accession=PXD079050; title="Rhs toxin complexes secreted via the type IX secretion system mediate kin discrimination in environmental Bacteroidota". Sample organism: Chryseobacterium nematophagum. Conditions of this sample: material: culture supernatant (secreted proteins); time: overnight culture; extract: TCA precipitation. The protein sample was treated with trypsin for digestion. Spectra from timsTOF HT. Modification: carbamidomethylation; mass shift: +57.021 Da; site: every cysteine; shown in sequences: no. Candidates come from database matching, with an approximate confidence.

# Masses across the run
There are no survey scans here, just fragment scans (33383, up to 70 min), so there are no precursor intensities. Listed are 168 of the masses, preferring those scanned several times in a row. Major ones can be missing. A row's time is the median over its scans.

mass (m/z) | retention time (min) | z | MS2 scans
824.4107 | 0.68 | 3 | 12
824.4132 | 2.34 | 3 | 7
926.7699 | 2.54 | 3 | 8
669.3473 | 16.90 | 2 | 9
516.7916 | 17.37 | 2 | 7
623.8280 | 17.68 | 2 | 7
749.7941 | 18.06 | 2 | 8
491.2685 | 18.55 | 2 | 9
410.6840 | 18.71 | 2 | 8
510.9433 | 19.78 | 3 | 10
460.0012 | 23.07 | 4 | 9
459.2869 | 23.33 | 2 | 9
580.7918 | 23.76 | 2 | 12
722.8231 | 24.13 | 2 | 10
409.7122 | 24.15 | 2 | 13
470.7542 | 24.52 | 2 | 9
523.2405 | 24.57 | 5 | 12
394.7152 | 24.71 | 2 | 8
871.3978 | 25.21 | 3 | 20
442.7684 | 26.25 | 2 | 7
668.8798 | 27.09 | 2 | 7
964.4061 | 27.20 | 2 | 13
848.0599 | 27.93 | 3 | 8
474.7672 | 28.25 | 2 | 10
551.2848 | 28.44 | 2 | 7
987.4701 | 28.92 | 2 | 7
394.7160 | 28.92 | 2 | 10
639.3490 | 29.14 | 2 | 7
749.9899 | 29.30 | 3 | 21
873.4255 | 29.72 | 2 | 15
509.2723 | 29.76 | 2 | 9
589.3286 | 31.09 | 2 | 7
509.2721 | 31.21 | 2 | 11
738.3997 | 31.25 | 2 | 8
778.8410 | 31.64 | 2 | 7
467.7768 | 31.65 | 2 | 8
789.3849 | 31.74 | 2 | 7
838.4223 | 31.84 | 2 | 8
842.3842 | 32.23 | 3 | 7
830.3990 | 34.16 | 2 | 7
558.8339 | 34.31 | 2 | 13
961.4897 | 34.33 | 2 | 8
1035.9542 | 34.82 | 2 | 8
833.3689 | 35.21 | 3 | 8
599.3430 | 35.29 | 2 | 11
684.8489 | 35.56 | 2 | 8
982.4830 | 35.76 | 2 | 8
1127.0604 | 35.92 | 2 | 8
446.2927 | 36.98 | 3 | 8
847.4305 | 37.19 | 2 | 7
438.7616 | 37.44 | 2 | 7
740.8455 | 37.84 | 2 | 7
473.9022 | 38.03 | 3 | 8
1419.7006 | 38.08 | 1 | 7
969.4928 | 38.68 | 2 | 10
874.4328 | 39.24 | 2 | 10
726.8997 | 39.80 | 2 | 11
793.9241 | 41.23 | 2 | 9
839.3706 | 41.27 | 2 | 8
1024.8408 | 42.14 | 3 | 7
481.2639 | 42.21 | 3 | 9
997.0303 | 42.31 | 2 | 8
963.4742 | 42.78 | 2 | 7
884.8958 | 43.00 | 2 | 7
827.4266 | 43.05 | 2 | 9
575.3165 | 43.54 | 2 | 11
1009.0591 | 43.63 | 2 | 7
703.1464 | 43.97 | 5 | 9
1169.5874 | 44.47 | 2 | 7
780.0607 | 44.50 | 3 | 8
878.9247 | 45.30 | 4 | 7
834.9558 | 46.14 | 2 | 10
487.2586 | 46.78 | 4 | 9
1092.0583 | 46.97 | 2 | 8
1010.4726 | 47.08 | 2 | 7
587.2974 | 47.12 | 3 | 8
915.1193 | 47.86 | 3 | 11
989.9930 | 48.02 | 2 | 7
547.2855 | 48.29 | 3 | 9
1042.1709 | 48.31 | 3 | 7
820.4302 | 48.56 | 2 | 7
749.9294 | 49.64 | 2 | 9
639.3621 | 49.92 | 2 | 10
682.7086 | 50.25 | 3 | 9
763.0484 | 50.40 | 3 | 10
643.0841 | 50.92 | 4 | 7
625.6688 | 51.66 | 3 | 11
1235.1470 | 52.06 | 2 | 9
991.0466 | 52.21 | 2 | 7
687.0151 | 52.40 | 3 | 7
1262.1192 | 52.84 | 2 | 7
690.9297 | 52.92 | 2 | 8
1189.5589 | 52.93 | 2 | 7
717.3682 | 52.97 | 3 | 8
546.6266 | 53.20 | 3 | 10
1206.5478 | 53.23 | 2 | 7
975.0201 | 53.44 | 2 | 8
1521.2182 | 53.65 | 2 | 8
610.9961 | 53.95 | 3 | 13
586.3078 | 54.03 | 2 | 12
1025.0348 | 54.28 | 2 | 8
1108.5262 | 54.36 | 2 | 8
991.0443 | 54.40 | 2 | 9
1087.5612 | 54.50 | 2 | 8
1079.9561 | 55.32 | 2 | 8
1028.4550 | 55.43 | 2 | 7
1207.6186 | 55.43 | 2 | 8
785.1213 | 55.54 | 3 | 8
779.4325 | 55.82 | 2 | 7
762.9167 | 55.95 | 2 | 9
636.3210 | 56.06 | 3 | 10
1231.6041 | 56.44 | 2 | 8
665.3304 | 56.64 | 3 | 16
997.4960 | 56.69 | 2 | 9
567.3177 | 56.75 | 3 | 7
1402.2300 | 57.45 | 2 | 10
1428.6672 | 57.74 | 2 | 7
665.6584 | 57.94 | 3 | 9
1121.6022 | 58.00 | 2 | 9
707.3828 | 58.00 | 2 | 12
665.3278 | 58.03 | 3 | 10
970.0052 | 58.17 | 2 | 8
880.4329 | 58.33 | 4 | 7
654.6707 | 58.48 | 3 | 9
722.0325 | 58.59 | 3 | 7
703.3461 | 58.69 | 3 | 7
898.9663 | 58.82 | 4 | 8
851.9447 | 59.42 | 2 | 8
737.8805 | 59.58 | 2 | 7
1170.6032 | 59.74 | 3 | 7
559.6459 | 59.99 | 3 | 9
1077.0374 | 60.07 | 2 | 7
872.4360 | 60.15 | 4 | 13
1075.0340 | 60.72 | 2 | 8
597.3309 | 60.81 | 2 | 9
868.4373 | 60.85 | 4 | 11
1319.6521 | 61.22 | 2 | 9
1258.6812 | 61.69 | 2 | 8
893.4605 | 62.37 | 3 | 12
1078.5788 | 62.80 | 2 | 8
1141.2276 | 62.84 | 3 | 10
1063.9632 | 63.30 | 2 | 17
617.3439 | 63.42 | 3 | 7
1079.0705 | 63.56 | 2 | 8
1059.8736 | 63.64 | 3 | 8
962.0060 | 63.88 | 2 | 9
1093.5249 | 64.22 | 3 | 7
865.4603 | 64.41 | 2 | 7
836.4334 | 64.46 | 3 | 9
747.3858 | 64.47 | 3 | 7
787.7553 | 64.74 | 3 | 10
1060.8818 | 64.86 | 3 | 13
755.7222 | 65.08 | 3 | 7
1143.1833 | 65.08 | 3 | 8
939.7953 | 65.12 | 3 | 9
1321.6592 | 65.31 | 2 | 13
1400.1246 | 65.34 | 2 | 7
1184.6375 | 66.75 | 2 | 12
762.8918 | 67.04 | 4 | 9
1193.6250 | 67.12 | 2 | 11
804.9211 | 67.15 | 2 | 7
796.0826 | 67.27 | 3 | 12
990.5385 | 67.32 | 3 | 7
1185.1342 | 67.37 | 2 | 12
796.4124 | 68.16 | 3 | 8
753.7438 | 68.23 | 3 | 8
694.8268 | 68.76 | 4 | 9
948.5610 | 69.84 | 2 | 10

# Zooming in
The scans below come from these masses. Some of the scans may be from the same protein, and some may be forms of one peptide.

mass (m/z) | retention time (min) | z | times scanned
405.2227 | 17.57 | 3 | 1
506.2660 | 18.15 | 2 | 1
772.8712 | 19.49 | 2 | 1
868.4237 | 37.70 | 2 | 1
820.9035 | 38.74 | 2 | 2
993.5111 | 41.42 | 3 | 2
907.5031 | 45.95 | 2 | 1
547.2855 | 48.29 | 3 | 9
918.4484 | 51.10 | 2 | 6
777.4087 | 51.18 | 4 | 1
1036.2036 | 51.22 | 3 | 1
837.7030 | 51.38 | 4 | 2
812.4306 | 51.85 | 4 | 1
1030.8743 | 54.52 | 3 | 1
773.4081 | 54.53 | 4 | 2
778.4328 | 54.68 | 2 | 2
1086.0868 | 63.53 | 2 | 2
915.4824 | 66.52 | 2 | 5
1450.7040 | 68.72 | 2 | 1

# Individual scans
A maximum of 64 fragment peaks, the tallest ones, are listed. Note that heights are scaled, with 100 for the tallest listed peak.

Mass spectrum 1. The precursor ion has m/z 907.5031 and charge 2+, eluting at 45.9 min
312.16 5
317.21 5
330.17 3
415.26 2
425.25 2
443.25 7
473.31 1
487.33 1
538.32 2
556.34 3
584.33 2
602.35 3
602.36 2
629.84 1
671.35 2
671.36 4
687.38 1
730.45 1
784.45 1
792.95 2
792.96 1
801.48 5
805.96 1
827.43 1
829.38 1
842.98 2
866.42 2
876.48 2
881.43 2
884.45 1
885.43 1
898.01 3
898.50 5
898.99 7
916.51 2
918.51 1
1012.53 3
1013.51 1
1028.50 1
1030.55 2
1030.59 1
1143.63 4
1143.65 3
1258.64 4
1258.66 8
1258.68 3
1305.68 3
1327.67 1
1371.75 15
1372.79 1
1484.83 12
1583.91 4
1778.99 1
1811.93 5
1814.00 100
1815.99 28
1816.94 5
Likeliest peptide: ETVILDLNDAKDGLIGK
Confidence: 99%
From: ATP-dependent Clp protease ATP-binding subunit (D1631_03040, A0A3M7LEQ3)
Peaks accounted for: 317.21 y3; 487.33 y5; 602.35 y6; 730.45 y7; 801.48 y8; 916.51 y9; 1030.55 y10; 1143.63 y11; 1258.66 y12; 629.84 y12^2; 1371.75 y13; 1484.83 y14; 1583.91 y15; 842.98 y16^2; 330.17 b3; 443.25 b4; 556.34 b5; 671.36 b6; 784.45 b7; 898.50 b8; 1013.51 b9; 1327.67 b12; 584.33 y6-18; 1012.53 y10-18; 312.16 b3-18; 425.25 b4-18; 538.32 b5-18; 898.99 prec-17^2; 1814.00 prec

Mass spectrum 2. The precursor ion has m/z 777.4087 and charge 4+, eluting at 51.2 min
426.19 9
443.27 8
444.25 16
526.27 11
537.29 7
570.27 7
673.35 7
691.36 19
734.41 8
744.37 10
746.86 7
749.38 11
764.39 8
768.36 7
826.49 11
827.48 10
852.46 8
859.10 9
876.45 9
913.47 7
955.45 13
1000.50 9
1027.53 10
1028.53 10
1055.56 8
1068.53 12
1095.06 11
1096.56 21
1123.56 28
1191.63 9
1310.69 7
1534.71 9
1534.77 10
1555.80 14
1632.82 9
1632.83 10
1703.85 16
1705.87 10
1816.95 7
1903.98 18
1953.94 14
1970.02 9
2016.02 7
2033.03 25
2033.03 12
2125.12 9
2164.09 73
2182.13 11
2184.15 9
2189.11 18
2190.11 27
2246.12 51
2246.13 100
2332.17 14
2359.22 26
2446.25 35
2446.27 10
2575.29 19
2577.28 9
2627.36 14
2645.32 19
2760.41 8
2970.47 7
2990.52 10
Likeliest peptide: VFTLAESLGGVESLANHPALM(+15.99)THASIPAEK
Confidence: 90%
From: Cystathionine gamma-synthase (D1632_07200, A0A3M7LBQ6)
Peaks accounted for: 444.25 y4; 852.46 y8; 691.36 y13^2; 1632.82 y15; 1703.85 y16; 1816.95 y17; 1903.98 y18; 2033.03 y19; 2189.11 y21; 1095.06 y21^2; 2246.12 y22; 1123.56 y22^2; 749.38 y22^3; 2359.22 y23; 2446.25 y24; 2575.29 y25; 859.10 y25^3; 2760.41 b27; 2016.02 y19-17; 2125.12 y21-64; 2182.13 y22-64; 2990.52 y29-17; 443.27 b4-18; 1068.53 b21-18^2; 2645.32 b26-18; 2190.11 y21 isotope

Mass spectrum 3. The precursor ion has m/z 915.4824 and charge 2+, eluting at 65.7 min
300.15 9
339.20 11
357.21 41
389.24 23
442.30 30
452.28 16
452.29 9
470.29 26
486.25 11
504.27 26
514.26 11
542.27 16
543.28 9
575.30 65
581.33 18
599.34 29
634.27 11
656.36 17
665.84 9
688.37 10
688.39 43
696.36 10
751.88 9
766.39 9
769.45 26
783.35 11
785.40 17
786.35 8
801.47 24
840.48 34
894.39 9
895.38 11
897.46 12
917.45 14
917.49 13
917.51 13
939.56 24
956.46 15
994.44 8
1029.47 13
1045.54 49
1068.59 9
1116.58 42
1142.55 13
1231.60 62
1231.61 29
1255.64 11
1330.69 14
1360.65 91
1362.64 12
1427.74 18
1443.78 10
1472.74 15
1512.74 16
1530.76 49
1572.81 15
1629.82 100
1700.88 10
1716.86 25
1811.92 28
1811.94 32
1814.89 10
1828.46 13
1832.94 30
Likeliest peptide: LSVGIEDAEDLIADLEK
Confidence: 99%
From: Cystathionine gamma-synthase (D1632_07200, A0A3M7LBQ6)
Peaks accounted for: 389.24 y3; 504.27 y4; 575.30 y5; 688.39 y6; 801.47 y7; 1045.54 y9; 1116.58 y10; 1231.60 y11; 1360.65 y12; 1530.76 y14; 1629.82 y15; 1716.86 y16; 357.21 b4; 470.29 b5; 599.34 b6; 785.40 b8; 1029.47 b10; 1142.55 b11; 1255.64 b12; 486.25 y4-18; 1512.74 y14-18; 339.20 b4-18; 452.28 b5-18; 581.33 b6-18; 696.36 b7-18; 442.30 a5; 300.15 internal GIE

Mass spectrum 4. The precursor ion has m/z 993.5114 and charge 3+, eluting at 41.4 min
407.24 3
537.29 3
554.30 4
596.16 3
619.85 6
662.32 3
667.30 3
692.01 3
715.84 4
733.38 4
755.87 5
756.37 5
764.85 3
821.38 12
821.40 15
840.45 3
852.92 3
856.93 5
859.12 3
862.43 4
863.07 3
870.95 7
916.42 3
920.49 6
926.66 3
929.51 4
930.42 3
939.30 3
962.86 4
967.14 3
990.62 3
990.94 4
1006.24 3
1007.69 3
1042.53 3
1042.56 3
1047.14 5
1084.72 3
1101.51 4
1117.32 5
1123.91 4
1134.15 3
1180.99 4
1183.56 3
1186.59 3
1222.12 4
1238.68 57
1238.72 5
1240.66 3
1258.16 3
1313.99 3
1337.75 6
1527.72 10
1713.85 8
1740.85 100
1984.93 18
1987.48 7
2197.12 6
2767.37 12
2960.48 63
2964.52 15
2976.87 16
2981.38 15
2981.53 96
Likeliest peptide: VIHGGQHHESTTGSVNVPVFLTSTFAQK
Confidence: 90%
From: Cystathionine gamma-synthase (D1632_07200, A0A3M7LBQ6)
Peaks accounted for: 1042.56 y9; 1238.68 y11; 619.85 y11^2; 1337.75 y12; 1258.16 y23^2; 407.24 b4; 1183.56 b11; 1527.72 b15; 821.40 b16^2; 1740.85 b17; 1042.53 b20^2; 2197.12 b21; 662.32 b13-18^2

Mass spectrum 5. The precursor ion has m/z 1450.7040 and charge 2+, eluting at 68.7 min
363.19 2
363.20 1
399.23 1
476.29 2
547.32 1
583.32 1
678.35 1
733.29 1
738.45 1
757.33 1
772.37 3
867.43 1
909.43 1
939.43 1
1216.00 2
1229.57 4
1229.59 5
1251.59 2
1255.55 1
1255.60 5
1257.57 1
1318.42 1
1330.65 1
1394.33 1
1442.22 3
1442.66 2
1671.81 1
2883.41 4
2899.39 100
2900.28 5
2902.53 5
Likeliest peptide: no peptide assigned
Part of the spectrum fits: ADVIVCGGSEAAVTASGVGGFNAMMALSTR [z=2] - 363.20 y3; 399.23 b4; 476.29 y4; 547.32 y5; 772.37 b8; 1229.59 b13; 1255.60 y12

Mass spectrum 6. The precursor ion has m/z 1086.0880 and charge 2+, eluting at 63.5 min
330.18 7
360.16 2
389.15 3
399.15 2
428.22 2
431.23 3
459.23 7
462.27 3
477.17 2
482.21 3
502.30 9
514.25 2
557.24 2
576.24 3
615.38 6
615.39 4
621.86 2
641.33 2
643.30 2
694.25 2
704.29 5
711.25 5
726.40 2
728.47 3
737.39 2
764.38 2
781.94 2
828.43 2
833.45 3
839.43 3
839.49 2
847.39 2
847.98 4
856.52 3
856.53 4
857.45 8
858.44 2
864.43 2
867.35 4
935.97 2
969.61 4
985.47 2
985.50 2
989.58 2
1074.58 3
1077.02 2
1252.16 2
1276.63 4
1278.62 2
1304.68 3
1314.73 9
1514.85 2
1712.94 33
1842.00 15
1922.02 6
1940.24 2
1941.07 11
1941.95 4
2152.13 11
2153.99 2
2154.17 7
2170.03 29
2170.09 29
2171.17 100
Likeliest peptide: VMVEPTSIDETIQILNQIK
Confidence: 99%
From: ATP-dependent Clp protease ATP-binding subunit (D1631_03040, A0A3M7LEQ3)
Peaks accounted for: 502.30 y4; 615.39 y5; 728.47 y6; 856.53 y7; 969.61 y8; 1314.73 y11; 1514.85 y13; 1712.94 y15; 1842.00 y16; 1941.07 y17; 330.18 b3; 459.23 b4; 857.45 b8; 839.49 y7-17; 847.98 y15-18^2; 839.43 b8-18; 431.23 a4; 2171.17 prec; 360.16 internal MVE; 643.30 internal PTSIDE

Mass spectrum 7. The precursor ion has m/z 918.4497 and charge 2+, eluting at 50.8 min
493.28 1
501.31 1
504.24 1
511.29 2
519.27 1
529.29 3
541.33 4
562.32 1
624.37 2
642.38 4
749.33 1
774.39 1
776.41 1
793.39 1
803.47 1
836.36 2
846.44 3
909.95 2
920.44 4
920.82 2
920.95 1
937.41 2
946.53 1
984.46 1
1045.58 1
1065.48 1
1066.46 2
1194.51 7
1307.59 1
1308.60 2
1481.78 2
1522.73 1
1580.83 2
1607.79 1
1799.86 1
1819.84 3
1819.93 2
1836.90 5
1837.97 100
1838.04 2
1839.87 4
Likeliest peptide: GASVTLIEQTSDDWWK
Confidence: 90%
From: SH3 domain-containing protein (D1631_07305, A0A3M7TE11)
Peaks accounted for: 519.27 y3; 749.33 y5; 836.36 y6; 937.41 y7; 1065.48 y8; 1194.51 y9; 1307.59 y10; 529.29 b6; 642.38 b7; 511.29 b6-18; 624.37 b7-18

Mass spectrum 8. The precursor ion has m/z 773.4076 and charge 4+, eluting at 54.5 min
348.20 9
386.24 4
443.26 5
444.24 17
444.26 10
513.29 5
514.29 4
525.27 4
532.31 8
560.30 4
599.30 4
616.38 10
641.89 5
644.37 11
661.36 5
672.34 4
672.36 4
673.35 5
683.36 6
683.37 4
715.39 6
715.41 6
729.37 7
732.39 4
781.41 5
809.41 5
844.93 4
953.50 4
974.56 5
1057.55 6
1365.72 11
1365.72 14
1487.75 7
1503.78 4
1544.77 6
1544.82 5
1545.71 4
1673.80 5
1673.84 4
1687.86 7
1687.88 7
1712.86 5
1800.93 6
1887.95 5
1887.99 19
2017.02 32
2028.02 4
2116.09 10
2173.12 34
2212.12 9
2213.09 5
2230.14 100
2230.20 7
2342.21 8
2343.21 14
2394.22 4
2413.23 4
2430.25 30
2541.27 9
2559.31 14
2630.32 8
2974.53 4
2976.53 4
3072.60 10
Compared with scan 2, the neutral mass is about 16.00 Da lighter. The peaks in common include that scan's y4. Shifted by that mass, divided by the ion's charge: that scan's y13^2 to 683.36, y16 to 1687.86, y17 to 1800.93, y18 to 1887.99, y19 to 2017.02.
Likeliest peptide: VFTLAESLGGVESLANHPALMTHASIPAEK
Confidence: 99%
From: Cystathionine gamma-synthase (D1632_07200, A0A3M7LBQ6)
Peaks accounted for: 444.24 y4; 644.37 y6; 715.41 y7; 953.50 y9; 1365.72 y13; 683.36 y13^2; 1687.86 y16; 1800.93 y17; 1887.99 y18; 2017.02 y19; 2116.09 y20; 2173.12 y21; 2230.14 y22; 2343.21 y23; 2430.25 y24; 2559.31 y25; 2630.32 y26; 348.20 b3; 532.31 b5; 661.36 b6; 2212.12 y22-18; 2213.09 y22-17; 2413.23 y24-17; 2541.27 y25-18; 2974.53 y29-17; 1487.75 y29-17^2; 443.26 b4-18

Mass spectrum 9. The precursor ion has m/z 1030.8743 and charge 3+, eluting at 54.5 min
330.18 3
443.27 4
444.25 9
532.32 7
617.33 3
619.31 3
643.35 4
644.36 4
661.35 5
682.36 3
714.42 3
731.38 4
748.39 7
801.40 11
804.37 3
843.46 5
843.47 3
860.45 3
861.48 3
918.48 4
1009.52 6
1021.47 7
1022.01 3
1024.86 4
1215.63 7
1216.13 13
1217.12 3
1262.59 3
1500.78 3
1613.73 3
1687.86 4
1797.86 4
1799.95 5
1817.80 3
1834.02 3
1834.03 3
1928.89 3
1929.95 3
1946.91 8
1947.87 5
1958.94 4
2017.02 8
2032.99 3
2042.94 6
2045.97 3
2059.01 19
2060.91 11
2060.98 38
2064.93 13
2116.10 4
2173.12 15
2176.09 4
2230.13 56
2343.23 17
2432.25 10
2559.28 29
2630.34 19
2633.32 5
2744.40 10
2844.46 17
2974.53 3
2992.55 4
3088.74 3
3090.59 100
The same neutral mass as scan 8, at another charge and at about the same time. The peaks in common include scan 8's y16, y19, y20, y21, y22, y23, y25 and y26.
Likeliest peptide: VFTLAESLGGVESLANHPALMTHASIPAEK
Confidence: 90%
From: Cystathionine gamma-synthase (D1632_07200, A0A3M7LBQ6)
Peaks accounted for: 444.25 y4; 644.36 y6; 1687.86 y16; 2017.02 y19; 2116.10 y20; 2173.12 y21; 2230.13 y22; 2343.23 y23; 1215.63 y24^2; 2559.28 y25; 2630.34 y26; 2844.46 y28; 532.32 b5; 661.35 b6; 748.39 b7; 861.48 b8; 2744.40 b27; 2974.53 y29-17; 330.18 b3-18; 443.27 b4-18; 643.35 b6-18; 843.46 b8-18; 1024.86 prec-18^3; 3090.59 prec; 1216.13 y24^2 isotope

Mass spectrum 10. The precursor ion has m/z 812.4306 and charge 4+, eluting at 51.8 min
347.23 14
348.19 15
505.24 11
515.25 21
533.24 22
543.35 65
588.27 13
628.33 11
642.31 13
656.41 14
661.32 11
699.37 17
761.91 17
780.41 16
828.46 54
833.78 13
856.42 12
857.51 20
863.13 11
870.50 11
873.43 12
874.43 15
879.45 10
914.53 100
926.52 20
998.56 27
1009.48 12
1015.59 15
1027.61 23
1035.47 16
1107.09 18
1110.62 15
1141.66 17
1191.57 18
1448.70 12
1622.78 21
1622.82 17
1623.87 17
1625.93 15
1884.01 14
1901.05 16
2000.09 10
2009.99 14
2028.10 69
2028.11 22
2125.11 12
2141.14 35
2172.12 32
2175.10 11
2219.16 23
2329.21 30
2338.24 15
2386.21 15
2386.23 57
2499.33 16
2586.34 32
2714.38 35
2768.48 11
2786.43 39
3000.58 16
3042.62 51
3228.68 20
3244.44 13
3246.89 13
Relative to scan 8, this peptide measures about 156.09 Da heavier. The peaks in common include scan 8's b3. Moved by the same mass: that scan's y21 to 2329.21 (y22 here), y22 to 2386.23 (y23 here), y23 to 2499.33 (y24 here), y24 to 2586.34 (y25 here), y26 to 2786.43 (y27 here).
Likeliest peptide: VFTLAESLGGVESLANHPALMTHASIPAEKR
Confidence: 60%
From: Cystathionine gamma-synthase (D1632_07200, A0A3M7LBQ6), if the peptide is right
Peaks accounted for: 2329.21 y22; 2386.23 y23; 2499.33 y24; 833.78 y24^3; 2586.34 y25; 2786.43 y27; 3000.58 y29; 348.19 b3
Likely co-fragmented peptide: TNPGYPIEYSAVNIGSNLPVTVK [z=3] - 347.23 y3; 533.24 b5; 543.35 y5; 857.51 y8; 914.53 y9; 1027.61 y10; 1035.47 b9; 1141.66 y11; 1901.05 y18

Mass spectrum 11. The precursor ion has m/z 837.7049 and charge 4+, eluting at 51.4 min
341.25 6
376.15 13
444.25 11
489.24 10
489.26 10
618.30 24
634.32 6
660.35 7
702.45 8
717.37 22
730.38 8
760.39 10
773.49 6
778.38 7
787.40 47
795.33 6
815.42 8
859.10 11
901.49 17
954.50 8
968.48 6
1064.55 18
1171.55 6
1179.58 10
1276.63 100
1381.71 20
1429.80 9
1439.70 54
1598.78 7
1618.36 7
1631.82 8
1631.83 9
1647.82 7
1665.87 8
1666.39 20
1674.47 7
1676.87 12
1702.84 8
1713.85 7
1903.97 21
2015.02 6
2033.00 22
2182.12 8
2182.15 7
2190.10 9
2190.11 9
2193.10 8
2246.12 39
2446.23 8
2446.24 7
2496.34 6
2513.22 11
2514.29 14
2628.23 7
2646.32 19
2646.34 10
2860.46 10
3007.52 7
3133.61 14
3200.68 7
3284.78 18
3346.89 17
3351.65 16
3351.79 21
Relative to scan 2, the neutral mass is about 241.18 Da heavier. The peaks in common include that scan's y4, y18, y19, y22, y24 and y25^3.
Likeliest peptide: LKVFTLAESLGGVESLANHPALM(+15.99)THASIPAEK
Confidence: 90%
From: Cystathionine gamma-synthase (D1632_07200, A0A3M7LBQ6)
Peaks accounted for: 444.25 y4; 1381.71 y13; 1903.97 y18; 2033.00 y19; 730.38 y21^3; 2246.12 y22; 2446.24 y24; 859.10 y25^3; 2646.32 y26; 2860.46 y28; 3007.52 y29; 341.25 b3; 702.45 b6; 773.49 b7; 2496.34 b24; 634.32 y12-17^2; 2015.02 y19-18; 2182.12 y22-64

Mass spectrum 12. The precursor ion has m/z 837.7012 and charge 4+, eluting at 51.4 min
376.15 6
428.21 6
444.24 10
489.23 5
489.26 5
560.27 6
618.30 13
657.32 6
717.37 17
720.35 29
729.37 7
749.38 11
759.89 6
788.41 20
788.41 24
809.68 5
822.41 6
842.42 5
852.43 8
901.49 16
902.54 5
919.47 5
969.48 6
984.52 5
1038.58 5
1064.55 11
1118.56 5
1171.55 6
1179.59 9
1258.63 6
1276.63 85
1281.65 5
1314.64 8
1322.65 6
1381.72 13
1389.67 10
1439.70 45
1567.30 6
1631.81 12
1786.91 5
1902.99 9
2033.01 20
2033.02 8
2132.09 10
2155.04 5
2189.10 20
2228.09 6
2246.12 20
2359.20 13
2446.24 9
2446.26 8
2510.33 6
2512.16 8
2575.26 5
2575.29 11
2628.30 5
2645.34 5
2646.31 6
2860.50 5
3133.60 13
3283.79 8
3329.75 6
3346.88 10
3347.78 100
Same precursor as scan 11 and at about the same time. The peaks in common include that scan's y4, y13, y19, y22, y24 and y26.
Likeliest peptide: LKVFTLAESLGGVESLANHPALM(+15.99)THASIPAEK
Confidence: 90%
From: Cystathionine gamma-synthase (D1632_07200, A0A3M7LBQ6)
Peaks accounted for: 444.24 y4; 1381.72 y13; 759.89 y14^2; 852.43 y16^2; 2033.01 y19; 2132.09 y20; 2189.10 y21; 2246.12 y22; 749.38 y22^3; 2359.20 y23; 2446.24 y24; 2575.29 y25; 2646.31 y26; 902.54 b8; 2628.30 y26-18; 3347.78 prec

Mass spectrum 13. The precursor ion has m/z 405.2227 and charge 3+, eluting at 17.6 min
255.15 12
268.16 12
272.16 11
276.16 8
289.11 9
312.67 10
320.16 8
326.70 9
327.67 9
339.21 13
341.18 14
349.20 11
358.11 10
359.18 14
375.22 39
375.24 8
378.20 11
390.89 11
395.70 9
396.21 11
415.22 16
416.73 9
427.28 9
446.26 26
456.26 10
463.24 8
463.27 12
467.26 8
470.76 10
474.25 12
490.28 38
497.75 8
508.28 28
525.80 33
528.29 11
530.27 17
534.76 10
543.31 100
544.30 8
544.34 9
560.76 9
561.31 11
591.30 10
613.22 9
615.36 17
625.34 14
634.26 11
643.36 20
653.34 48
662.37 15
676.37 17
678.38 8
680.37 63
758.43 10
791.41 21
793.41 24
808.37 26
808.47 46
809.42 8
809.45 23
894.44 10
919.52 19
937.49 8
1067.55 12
Likeliest peptide: YLEKHPAVEK
Confidence: 99%
From: Cystathionine gamma-synthase (D1632_07200, A0A3M7LBQ6)
Peaks accounted for: 276.16 y2; 375.22 y3; 446.26 y4; 543.31 y5; 272.16 y5^2; 680.37 y6; 808.47 y7; 525.80 y9^2; 1067.55 b9; 653.34 b5-18; 327.67 b5-17^2; 268.16 internal PAV; 508.28 internal LEKH

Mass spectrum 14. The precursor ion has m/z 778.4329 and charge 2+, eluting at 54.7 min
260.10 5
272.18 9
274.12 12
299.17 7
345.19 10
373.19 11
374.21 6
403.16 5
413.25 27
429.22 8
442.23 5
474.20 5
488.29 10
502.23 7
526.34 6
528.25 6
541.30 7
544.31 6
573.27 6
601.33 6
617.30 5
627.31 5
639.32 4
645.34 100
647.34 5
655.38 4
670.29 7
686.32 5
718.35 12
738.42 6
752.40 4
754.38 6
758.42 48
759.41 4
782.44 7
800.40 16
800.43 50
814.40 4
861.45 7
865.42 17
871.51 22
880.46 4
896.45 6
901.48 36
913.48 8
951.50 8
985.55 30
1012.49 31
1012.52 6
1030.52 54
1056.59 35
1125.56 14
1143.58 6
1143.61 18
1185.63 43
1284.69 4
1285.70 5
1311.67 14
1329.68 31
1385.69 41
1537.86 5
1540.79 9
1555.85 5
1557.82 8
Likeliest peptide: LIWIETPTNPLMK
Confidence: 99%
From: Cystathionine gamma-synthase (D1632_07200, A0A3M7LBQ6)
Peaks accounted for: 488.29 y4; 800.43 y7; 901.48 y8; 1030.52 y9; 1143.61 y10; 1329.68 y11; 413.25 b3; 526.34 b4; 655.38 b5; 374.21 y3-17; 1012.52 y9-18; 1311.67 y11-18; 738.42 b6-18; 1555.85 prec; 429.22 internal WIE
Likely co-fragmented peptide: MQLPQIKDEVSIAQIMTYPK [z=3] - 260.10 b2; 373.19 b3; 639.32 y5; 752.40 y6; 880.46 y7; 951.50 y8

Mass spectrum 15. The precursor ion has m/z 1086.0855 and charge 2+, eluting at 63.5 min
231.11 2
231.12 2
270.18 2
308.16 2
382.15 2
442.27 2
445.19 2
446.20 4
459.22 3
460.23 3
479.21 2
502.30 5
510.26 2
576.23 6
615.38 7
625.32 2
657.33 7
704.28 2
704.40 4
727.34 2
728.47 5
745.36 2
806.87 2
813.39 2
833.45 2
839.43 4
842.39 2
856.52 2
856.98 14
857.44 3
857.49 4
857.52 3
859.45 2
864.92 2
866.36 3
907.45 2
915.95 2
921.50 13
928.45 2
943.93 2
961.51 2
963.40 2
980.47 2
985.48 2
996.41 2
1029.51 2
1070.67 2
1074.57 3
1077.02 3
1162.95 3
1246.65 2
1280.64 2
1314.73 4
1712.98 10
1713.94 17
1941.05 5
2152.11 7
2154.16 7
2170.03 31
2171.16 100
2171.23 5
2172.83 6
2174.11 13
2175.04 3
The same precursor as scan 6 and at about the same time. Recurring here: that scan's b4, b8, y4, y5, y6, y7, y11 and y17.
Likeliest peptide: VMVEPTSIDETIQILNQIK
Confidence: 99%
From: ATP-dependent Clp protease ATP-binding subunit (D1631_03040, A0A3M7LEQ3)
Peaks accounted for: 502.30 y4; 615.38 y5; 728.47 y6; 856.52 y7; 1070.67 y9; 1314.73 y11; 856.98 y15^2; 921.50 y16^2; 1941.05 y17; 231.12 b2; 459.22 b4; 657.33 b6; 857.44 b8; 839.43 b8-18; 2171.16 prec; 445.19 internal SIDE

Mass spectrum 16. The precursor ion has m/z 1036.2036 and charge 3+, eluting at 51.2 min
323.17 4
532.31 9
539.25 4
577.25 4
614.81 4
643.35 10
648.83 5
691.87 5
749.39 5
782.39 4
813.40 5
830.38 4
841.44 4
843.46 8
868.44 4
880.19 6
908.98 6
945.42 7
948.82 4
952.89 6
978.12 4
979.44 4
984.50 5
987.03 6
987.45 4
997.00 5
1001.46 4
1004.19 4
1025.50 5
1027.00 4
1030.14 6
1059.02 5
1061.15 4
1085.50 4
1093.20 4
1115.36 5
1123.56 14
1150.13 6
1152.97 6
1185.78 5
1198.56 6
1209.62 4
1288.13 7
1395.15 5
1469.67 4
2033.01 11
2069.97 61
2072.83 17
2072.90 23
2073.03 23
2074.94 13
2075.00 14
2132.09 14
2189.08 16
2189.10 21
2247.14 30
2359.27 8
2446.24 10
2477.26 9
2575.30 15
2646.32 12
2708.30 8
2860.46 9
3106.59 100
The same neutral mass as scan 2, in a different charge state and at about the same time. Recurring here: scan 2's y19, y21, y22^2, y24 and y25.
Likeliest peptide: VFTLAESLGGVESLANHPALM(+15.99)THASIPAEK
Confidence: 90%
From: Cystathionine gamma-synthase (D1632_07200, A0A3M7LBQ6)
Peaks accounted for: 908.98 y17^2; 2033.01 y19; 2132.09 y20; 2189.10 y21; 1123.56 y22^2; 2446.24 y24; 2575.30 y25; 1288.13 y25^2; 2646.32 y26; 2860.46 y28; 532.31 b5; 643.35 b6-18; 843.46 b8-18; 3106.59 prec

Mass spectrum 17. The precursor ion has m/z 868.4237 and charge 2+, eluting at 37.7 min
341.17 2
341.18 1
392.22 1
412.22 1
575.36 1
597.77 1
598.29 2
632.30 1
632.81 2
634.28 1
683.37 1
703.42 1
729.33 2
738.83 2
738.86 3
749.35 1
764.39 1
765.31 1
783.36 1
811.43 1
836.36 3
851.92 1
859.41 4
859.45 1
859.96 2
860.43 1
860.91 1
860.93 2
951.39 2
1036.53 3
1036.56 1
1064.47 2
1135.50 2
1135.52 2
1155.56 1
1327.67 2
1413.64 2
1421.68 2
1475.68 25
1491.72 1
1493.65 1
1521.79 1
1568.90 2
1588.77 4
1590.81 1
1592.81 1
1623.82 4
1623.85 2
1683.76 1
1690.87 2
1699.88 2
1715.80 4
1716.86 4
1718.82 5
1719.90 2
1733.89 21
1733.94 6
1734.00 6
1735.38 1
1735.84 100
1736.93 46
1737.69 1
Likeliest peptide: FLPDKAIDAMDEAGSR
Confidence: 99%
From: ATP-dependent Clp protease ATP-binding subunit (D1631_03040, A0A3M7LEQ3)
Peaks accounted for: 634.28 y6; 765.31 y7; 836.36 y8; 951.39 y9; 1064.47 y10; 1135.50 y11; 632.30 y12^2; 1475.68 y14; 1588.77 y15; 729.33 b14-17^2; 859.41 prec-18^2; 1735.84 prec

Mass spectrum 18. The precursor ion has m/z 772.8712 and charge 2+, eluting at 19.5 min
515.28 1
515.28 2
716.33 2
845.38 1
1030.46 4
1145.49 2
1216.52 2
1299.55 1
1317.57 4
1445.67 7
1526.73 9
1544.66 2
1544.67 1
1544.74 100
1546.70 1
Likeliest peptide: VKTADGQEGYAYSR
Confidence: 99%
From: SH3 domain-containing protein (D1631_07305, A0A3M7TE11)
Peaks accounted for: 716.33 y6; 845.38 y7; 1030.46 y9; 1145.49 y10; 1216.52 y11; 1317.57 y12; 1445.67 y13; 515.28 b5; 1299.55 y12-18; 1544.74 prec

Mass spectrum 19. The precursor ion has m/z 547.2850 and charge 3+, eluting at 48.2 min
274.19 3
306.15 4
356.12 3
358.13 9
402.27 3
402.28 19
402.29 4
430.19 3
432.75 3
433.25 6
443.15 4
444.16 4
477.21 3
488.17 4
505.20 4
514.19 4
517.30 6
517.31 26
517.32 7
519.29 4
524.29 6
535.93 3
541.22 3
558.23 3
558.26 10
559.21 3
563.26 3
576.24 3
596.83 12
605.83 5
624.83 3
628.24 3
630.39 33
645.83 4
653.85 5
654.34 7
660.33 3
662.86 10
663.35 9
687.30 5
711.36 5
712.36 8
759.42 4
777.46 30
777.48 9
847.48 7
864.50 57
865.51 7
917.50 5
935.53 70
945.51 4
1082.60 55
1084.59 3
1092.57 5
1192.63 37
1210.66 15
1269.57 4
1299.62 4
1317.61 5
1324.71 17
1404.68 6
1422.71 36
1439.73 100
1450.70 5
Likeliest peptide: not identified

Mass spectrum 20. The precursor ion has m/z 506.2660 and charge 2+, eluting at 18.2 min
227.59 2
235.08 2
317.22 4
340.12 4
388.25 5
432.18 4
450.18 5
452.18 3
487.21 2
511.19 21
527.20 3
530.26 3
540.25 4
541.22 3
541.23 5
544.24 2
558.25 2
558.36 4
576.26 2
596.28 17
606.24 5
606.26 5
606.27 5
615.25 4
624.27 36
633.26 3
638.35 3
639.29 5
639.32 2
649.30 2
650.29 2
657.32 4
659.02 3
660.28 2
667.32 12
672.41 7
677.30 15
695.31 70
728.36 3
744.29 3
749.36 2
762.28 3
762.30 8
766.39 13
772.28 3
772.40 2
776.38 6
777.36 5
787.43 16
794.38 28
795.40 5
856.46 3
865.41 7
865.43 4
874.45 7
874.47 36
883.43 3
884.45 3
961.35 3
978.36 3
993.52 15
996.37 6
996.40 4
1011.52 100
Likeliest peptide: HSDNGLAVAK
Confidence: 99%
From: Cystathionine gamma-synthase (D1632_07200, A0A3M7LBQ6)
Peaks accounted for: 317.22 y3; 388.25 y4; 558.36 y6; 672.41 y7; 787.43 y8; 874.47 y9; 340.12 b3; 511.19 b5; 624.27 b6; 695.31 b7; 794.38 b8; 865.41 b9; 856.46 y9-18; 606.26 b6-18; 677.30 b7-18; 777.36 b8-17; 596.28 a6; 667.32 a7; 766.39 a8; 1011.52 prec

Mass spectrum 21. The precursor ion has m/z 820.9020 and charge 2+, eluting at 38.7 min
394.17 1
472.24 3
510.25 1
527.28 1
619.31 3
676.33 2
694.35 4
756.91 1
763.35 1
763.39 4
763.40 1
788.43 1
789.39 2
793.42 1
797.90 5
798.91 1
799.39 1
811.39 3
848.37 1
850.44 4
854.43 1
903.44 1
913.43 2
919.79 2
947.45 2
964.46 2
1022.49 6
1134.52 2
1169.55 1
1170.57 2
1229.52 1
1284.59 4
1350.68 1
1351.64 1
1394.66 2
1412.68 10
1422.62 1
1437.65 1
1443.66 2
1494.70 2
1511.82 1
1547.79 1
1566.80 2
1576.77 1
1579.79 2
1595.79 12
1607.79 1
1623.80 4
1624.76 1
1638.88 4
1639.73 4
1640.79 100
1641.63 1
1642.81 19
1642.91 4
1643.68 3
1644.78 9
Likeliest peptide: DLKDFGDGVGFGTNAK
Confidence: 99%
From: ATP-dependent Clp protease ATP-binding subunit (D1631_03040, A0A3M7LEQ3)
Peaks accounted for: 694.35 y7; 793.42 y8; 850.44 y9; 1022.49 y11; 1169.55 y12; 1284.59 y13; 1412.68 y14; 763.39 y15^2; 472.24 b4; 619.31 b5; 676.33 b6; 848.37 b8; 947.45 b9; 1494.70 b15; 1394.66 y14-18; 1134.52 b11-17; 1640.79 prec; 1170.57 y12 isotope

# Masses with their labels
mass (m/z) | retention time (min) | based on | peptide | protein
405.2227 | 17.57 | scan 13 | YLEKHPAVEK | Cystathionine gamma-synthase (A0A3M7LBQ6)
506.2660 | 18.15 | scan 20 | HSDNGLAVAK | Cystathionine gamma-synthase (A0A3M7LBQ6)
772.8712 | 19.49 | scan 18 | VKTADGQEGYAYSR | SH3 domain-containing protein (A0A3M7TE11)
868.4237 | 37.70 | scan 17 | FLPDKAIDAMDEAGSR | ATP-dependent Clp protease ATP-binding subunit (A0A3M7LEQ3)
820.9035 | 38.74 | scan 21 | DLKDFGDGVGFGTNAK | ATP-dependent Clp protease ATP-binding subunit (A0A3M7LEQ3)
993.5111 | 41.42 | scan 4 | VIHGGQHHESTTGSVNVPVFLTSTFAQK | Cystathionine gamma-synthase (A0A3M7LBQ6)
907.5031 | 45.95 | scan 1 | ETVILDLNDAKDGLIGK | ATP-dependent Clp protease ATP-binding subunit (A0A3M7LEQ3)
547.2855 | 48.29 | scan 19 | unassigned | -
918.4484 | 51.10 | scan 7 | GASVTLIEQTSDDWWK | SH3 domain-containing protein (A0A3M7TE11)
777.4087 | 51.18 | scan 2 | VFTLAESLGGVESLANHPALM(+15.99)THASIPAEK | Cystathionine gamma-synthase (A0A3M7LBQ6)
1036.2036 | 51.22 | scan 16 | VFTLAESLGGVESLANHPALM(+15.99)THASIPAEK | Cystathionine gamma-synthase (A0A3M7LBQ6)
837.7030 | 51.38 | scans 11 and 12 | LKVFTLAESLGGVESLANHPALM(+15.99)THASIPAEK | Cystathionine gamma-synthase (A0A3M7LBQ6)
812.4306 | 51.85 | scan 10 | VFTLAESLGGVESLANHPALMTHASIPAEKR (uncertain) | Cystathionine gamma-synthase (A0A3M7LBQ6), if the peptide is right
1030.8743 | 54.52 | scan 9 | VFTLAESLGGVESLANHPALMTHASIPAEK | Cystathionine gamma-synthase (A0A3M7LBQ6)
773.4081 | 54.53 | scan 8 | VFTLAESLGGVESLANHPALMTHASIPAEK | Cystathionine gamma-synthase (A0A3M7LBQ6)
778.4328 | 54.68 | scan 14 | LIWIETPTNPLMK | Cystathionine gamma-synthase (A0A3M7LBQ6)
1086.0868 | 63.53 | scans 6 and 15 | VMVEPTSIDETIQILNQIK | ATP-dependent Clp protease ATP-binding subunit (A0A3M7LEQ3)
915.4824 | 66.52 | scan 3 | LSVGIEDAEDLIADLEK | Cystathionine gamma-synthase (A0A3M7LBQ6)
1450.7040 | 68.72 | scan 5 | unassigned | -

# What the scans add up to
- Scans 1, 6, 15, 17 and 21: 4 peptides of ATP-dependent Clp protease ATP-binding subunit (D1631_03040, A0A3M7LEQ3). These scans cover residues 359-377, 408-423, 686-701 and 814-830 of its 844 residues.
- Scans 2, 3, 4, 8, 9, 11, 12, 13, 14, 16 and 20: 7 peptides of Cystathionine gamma-synthase (D1632_07200, A0A3M7LBQ6). These scans cover residues 7-34, 137-149, 252-271, 316-347 and 360-376 of its 379 residues. Scan 10 may belong here too.
- Scans 7 and 18: 2 peptides of SH3 domain-containing protein (D1631_07305, A0A3M7TE11). These scans cover residues 106-135 of its 139 residues.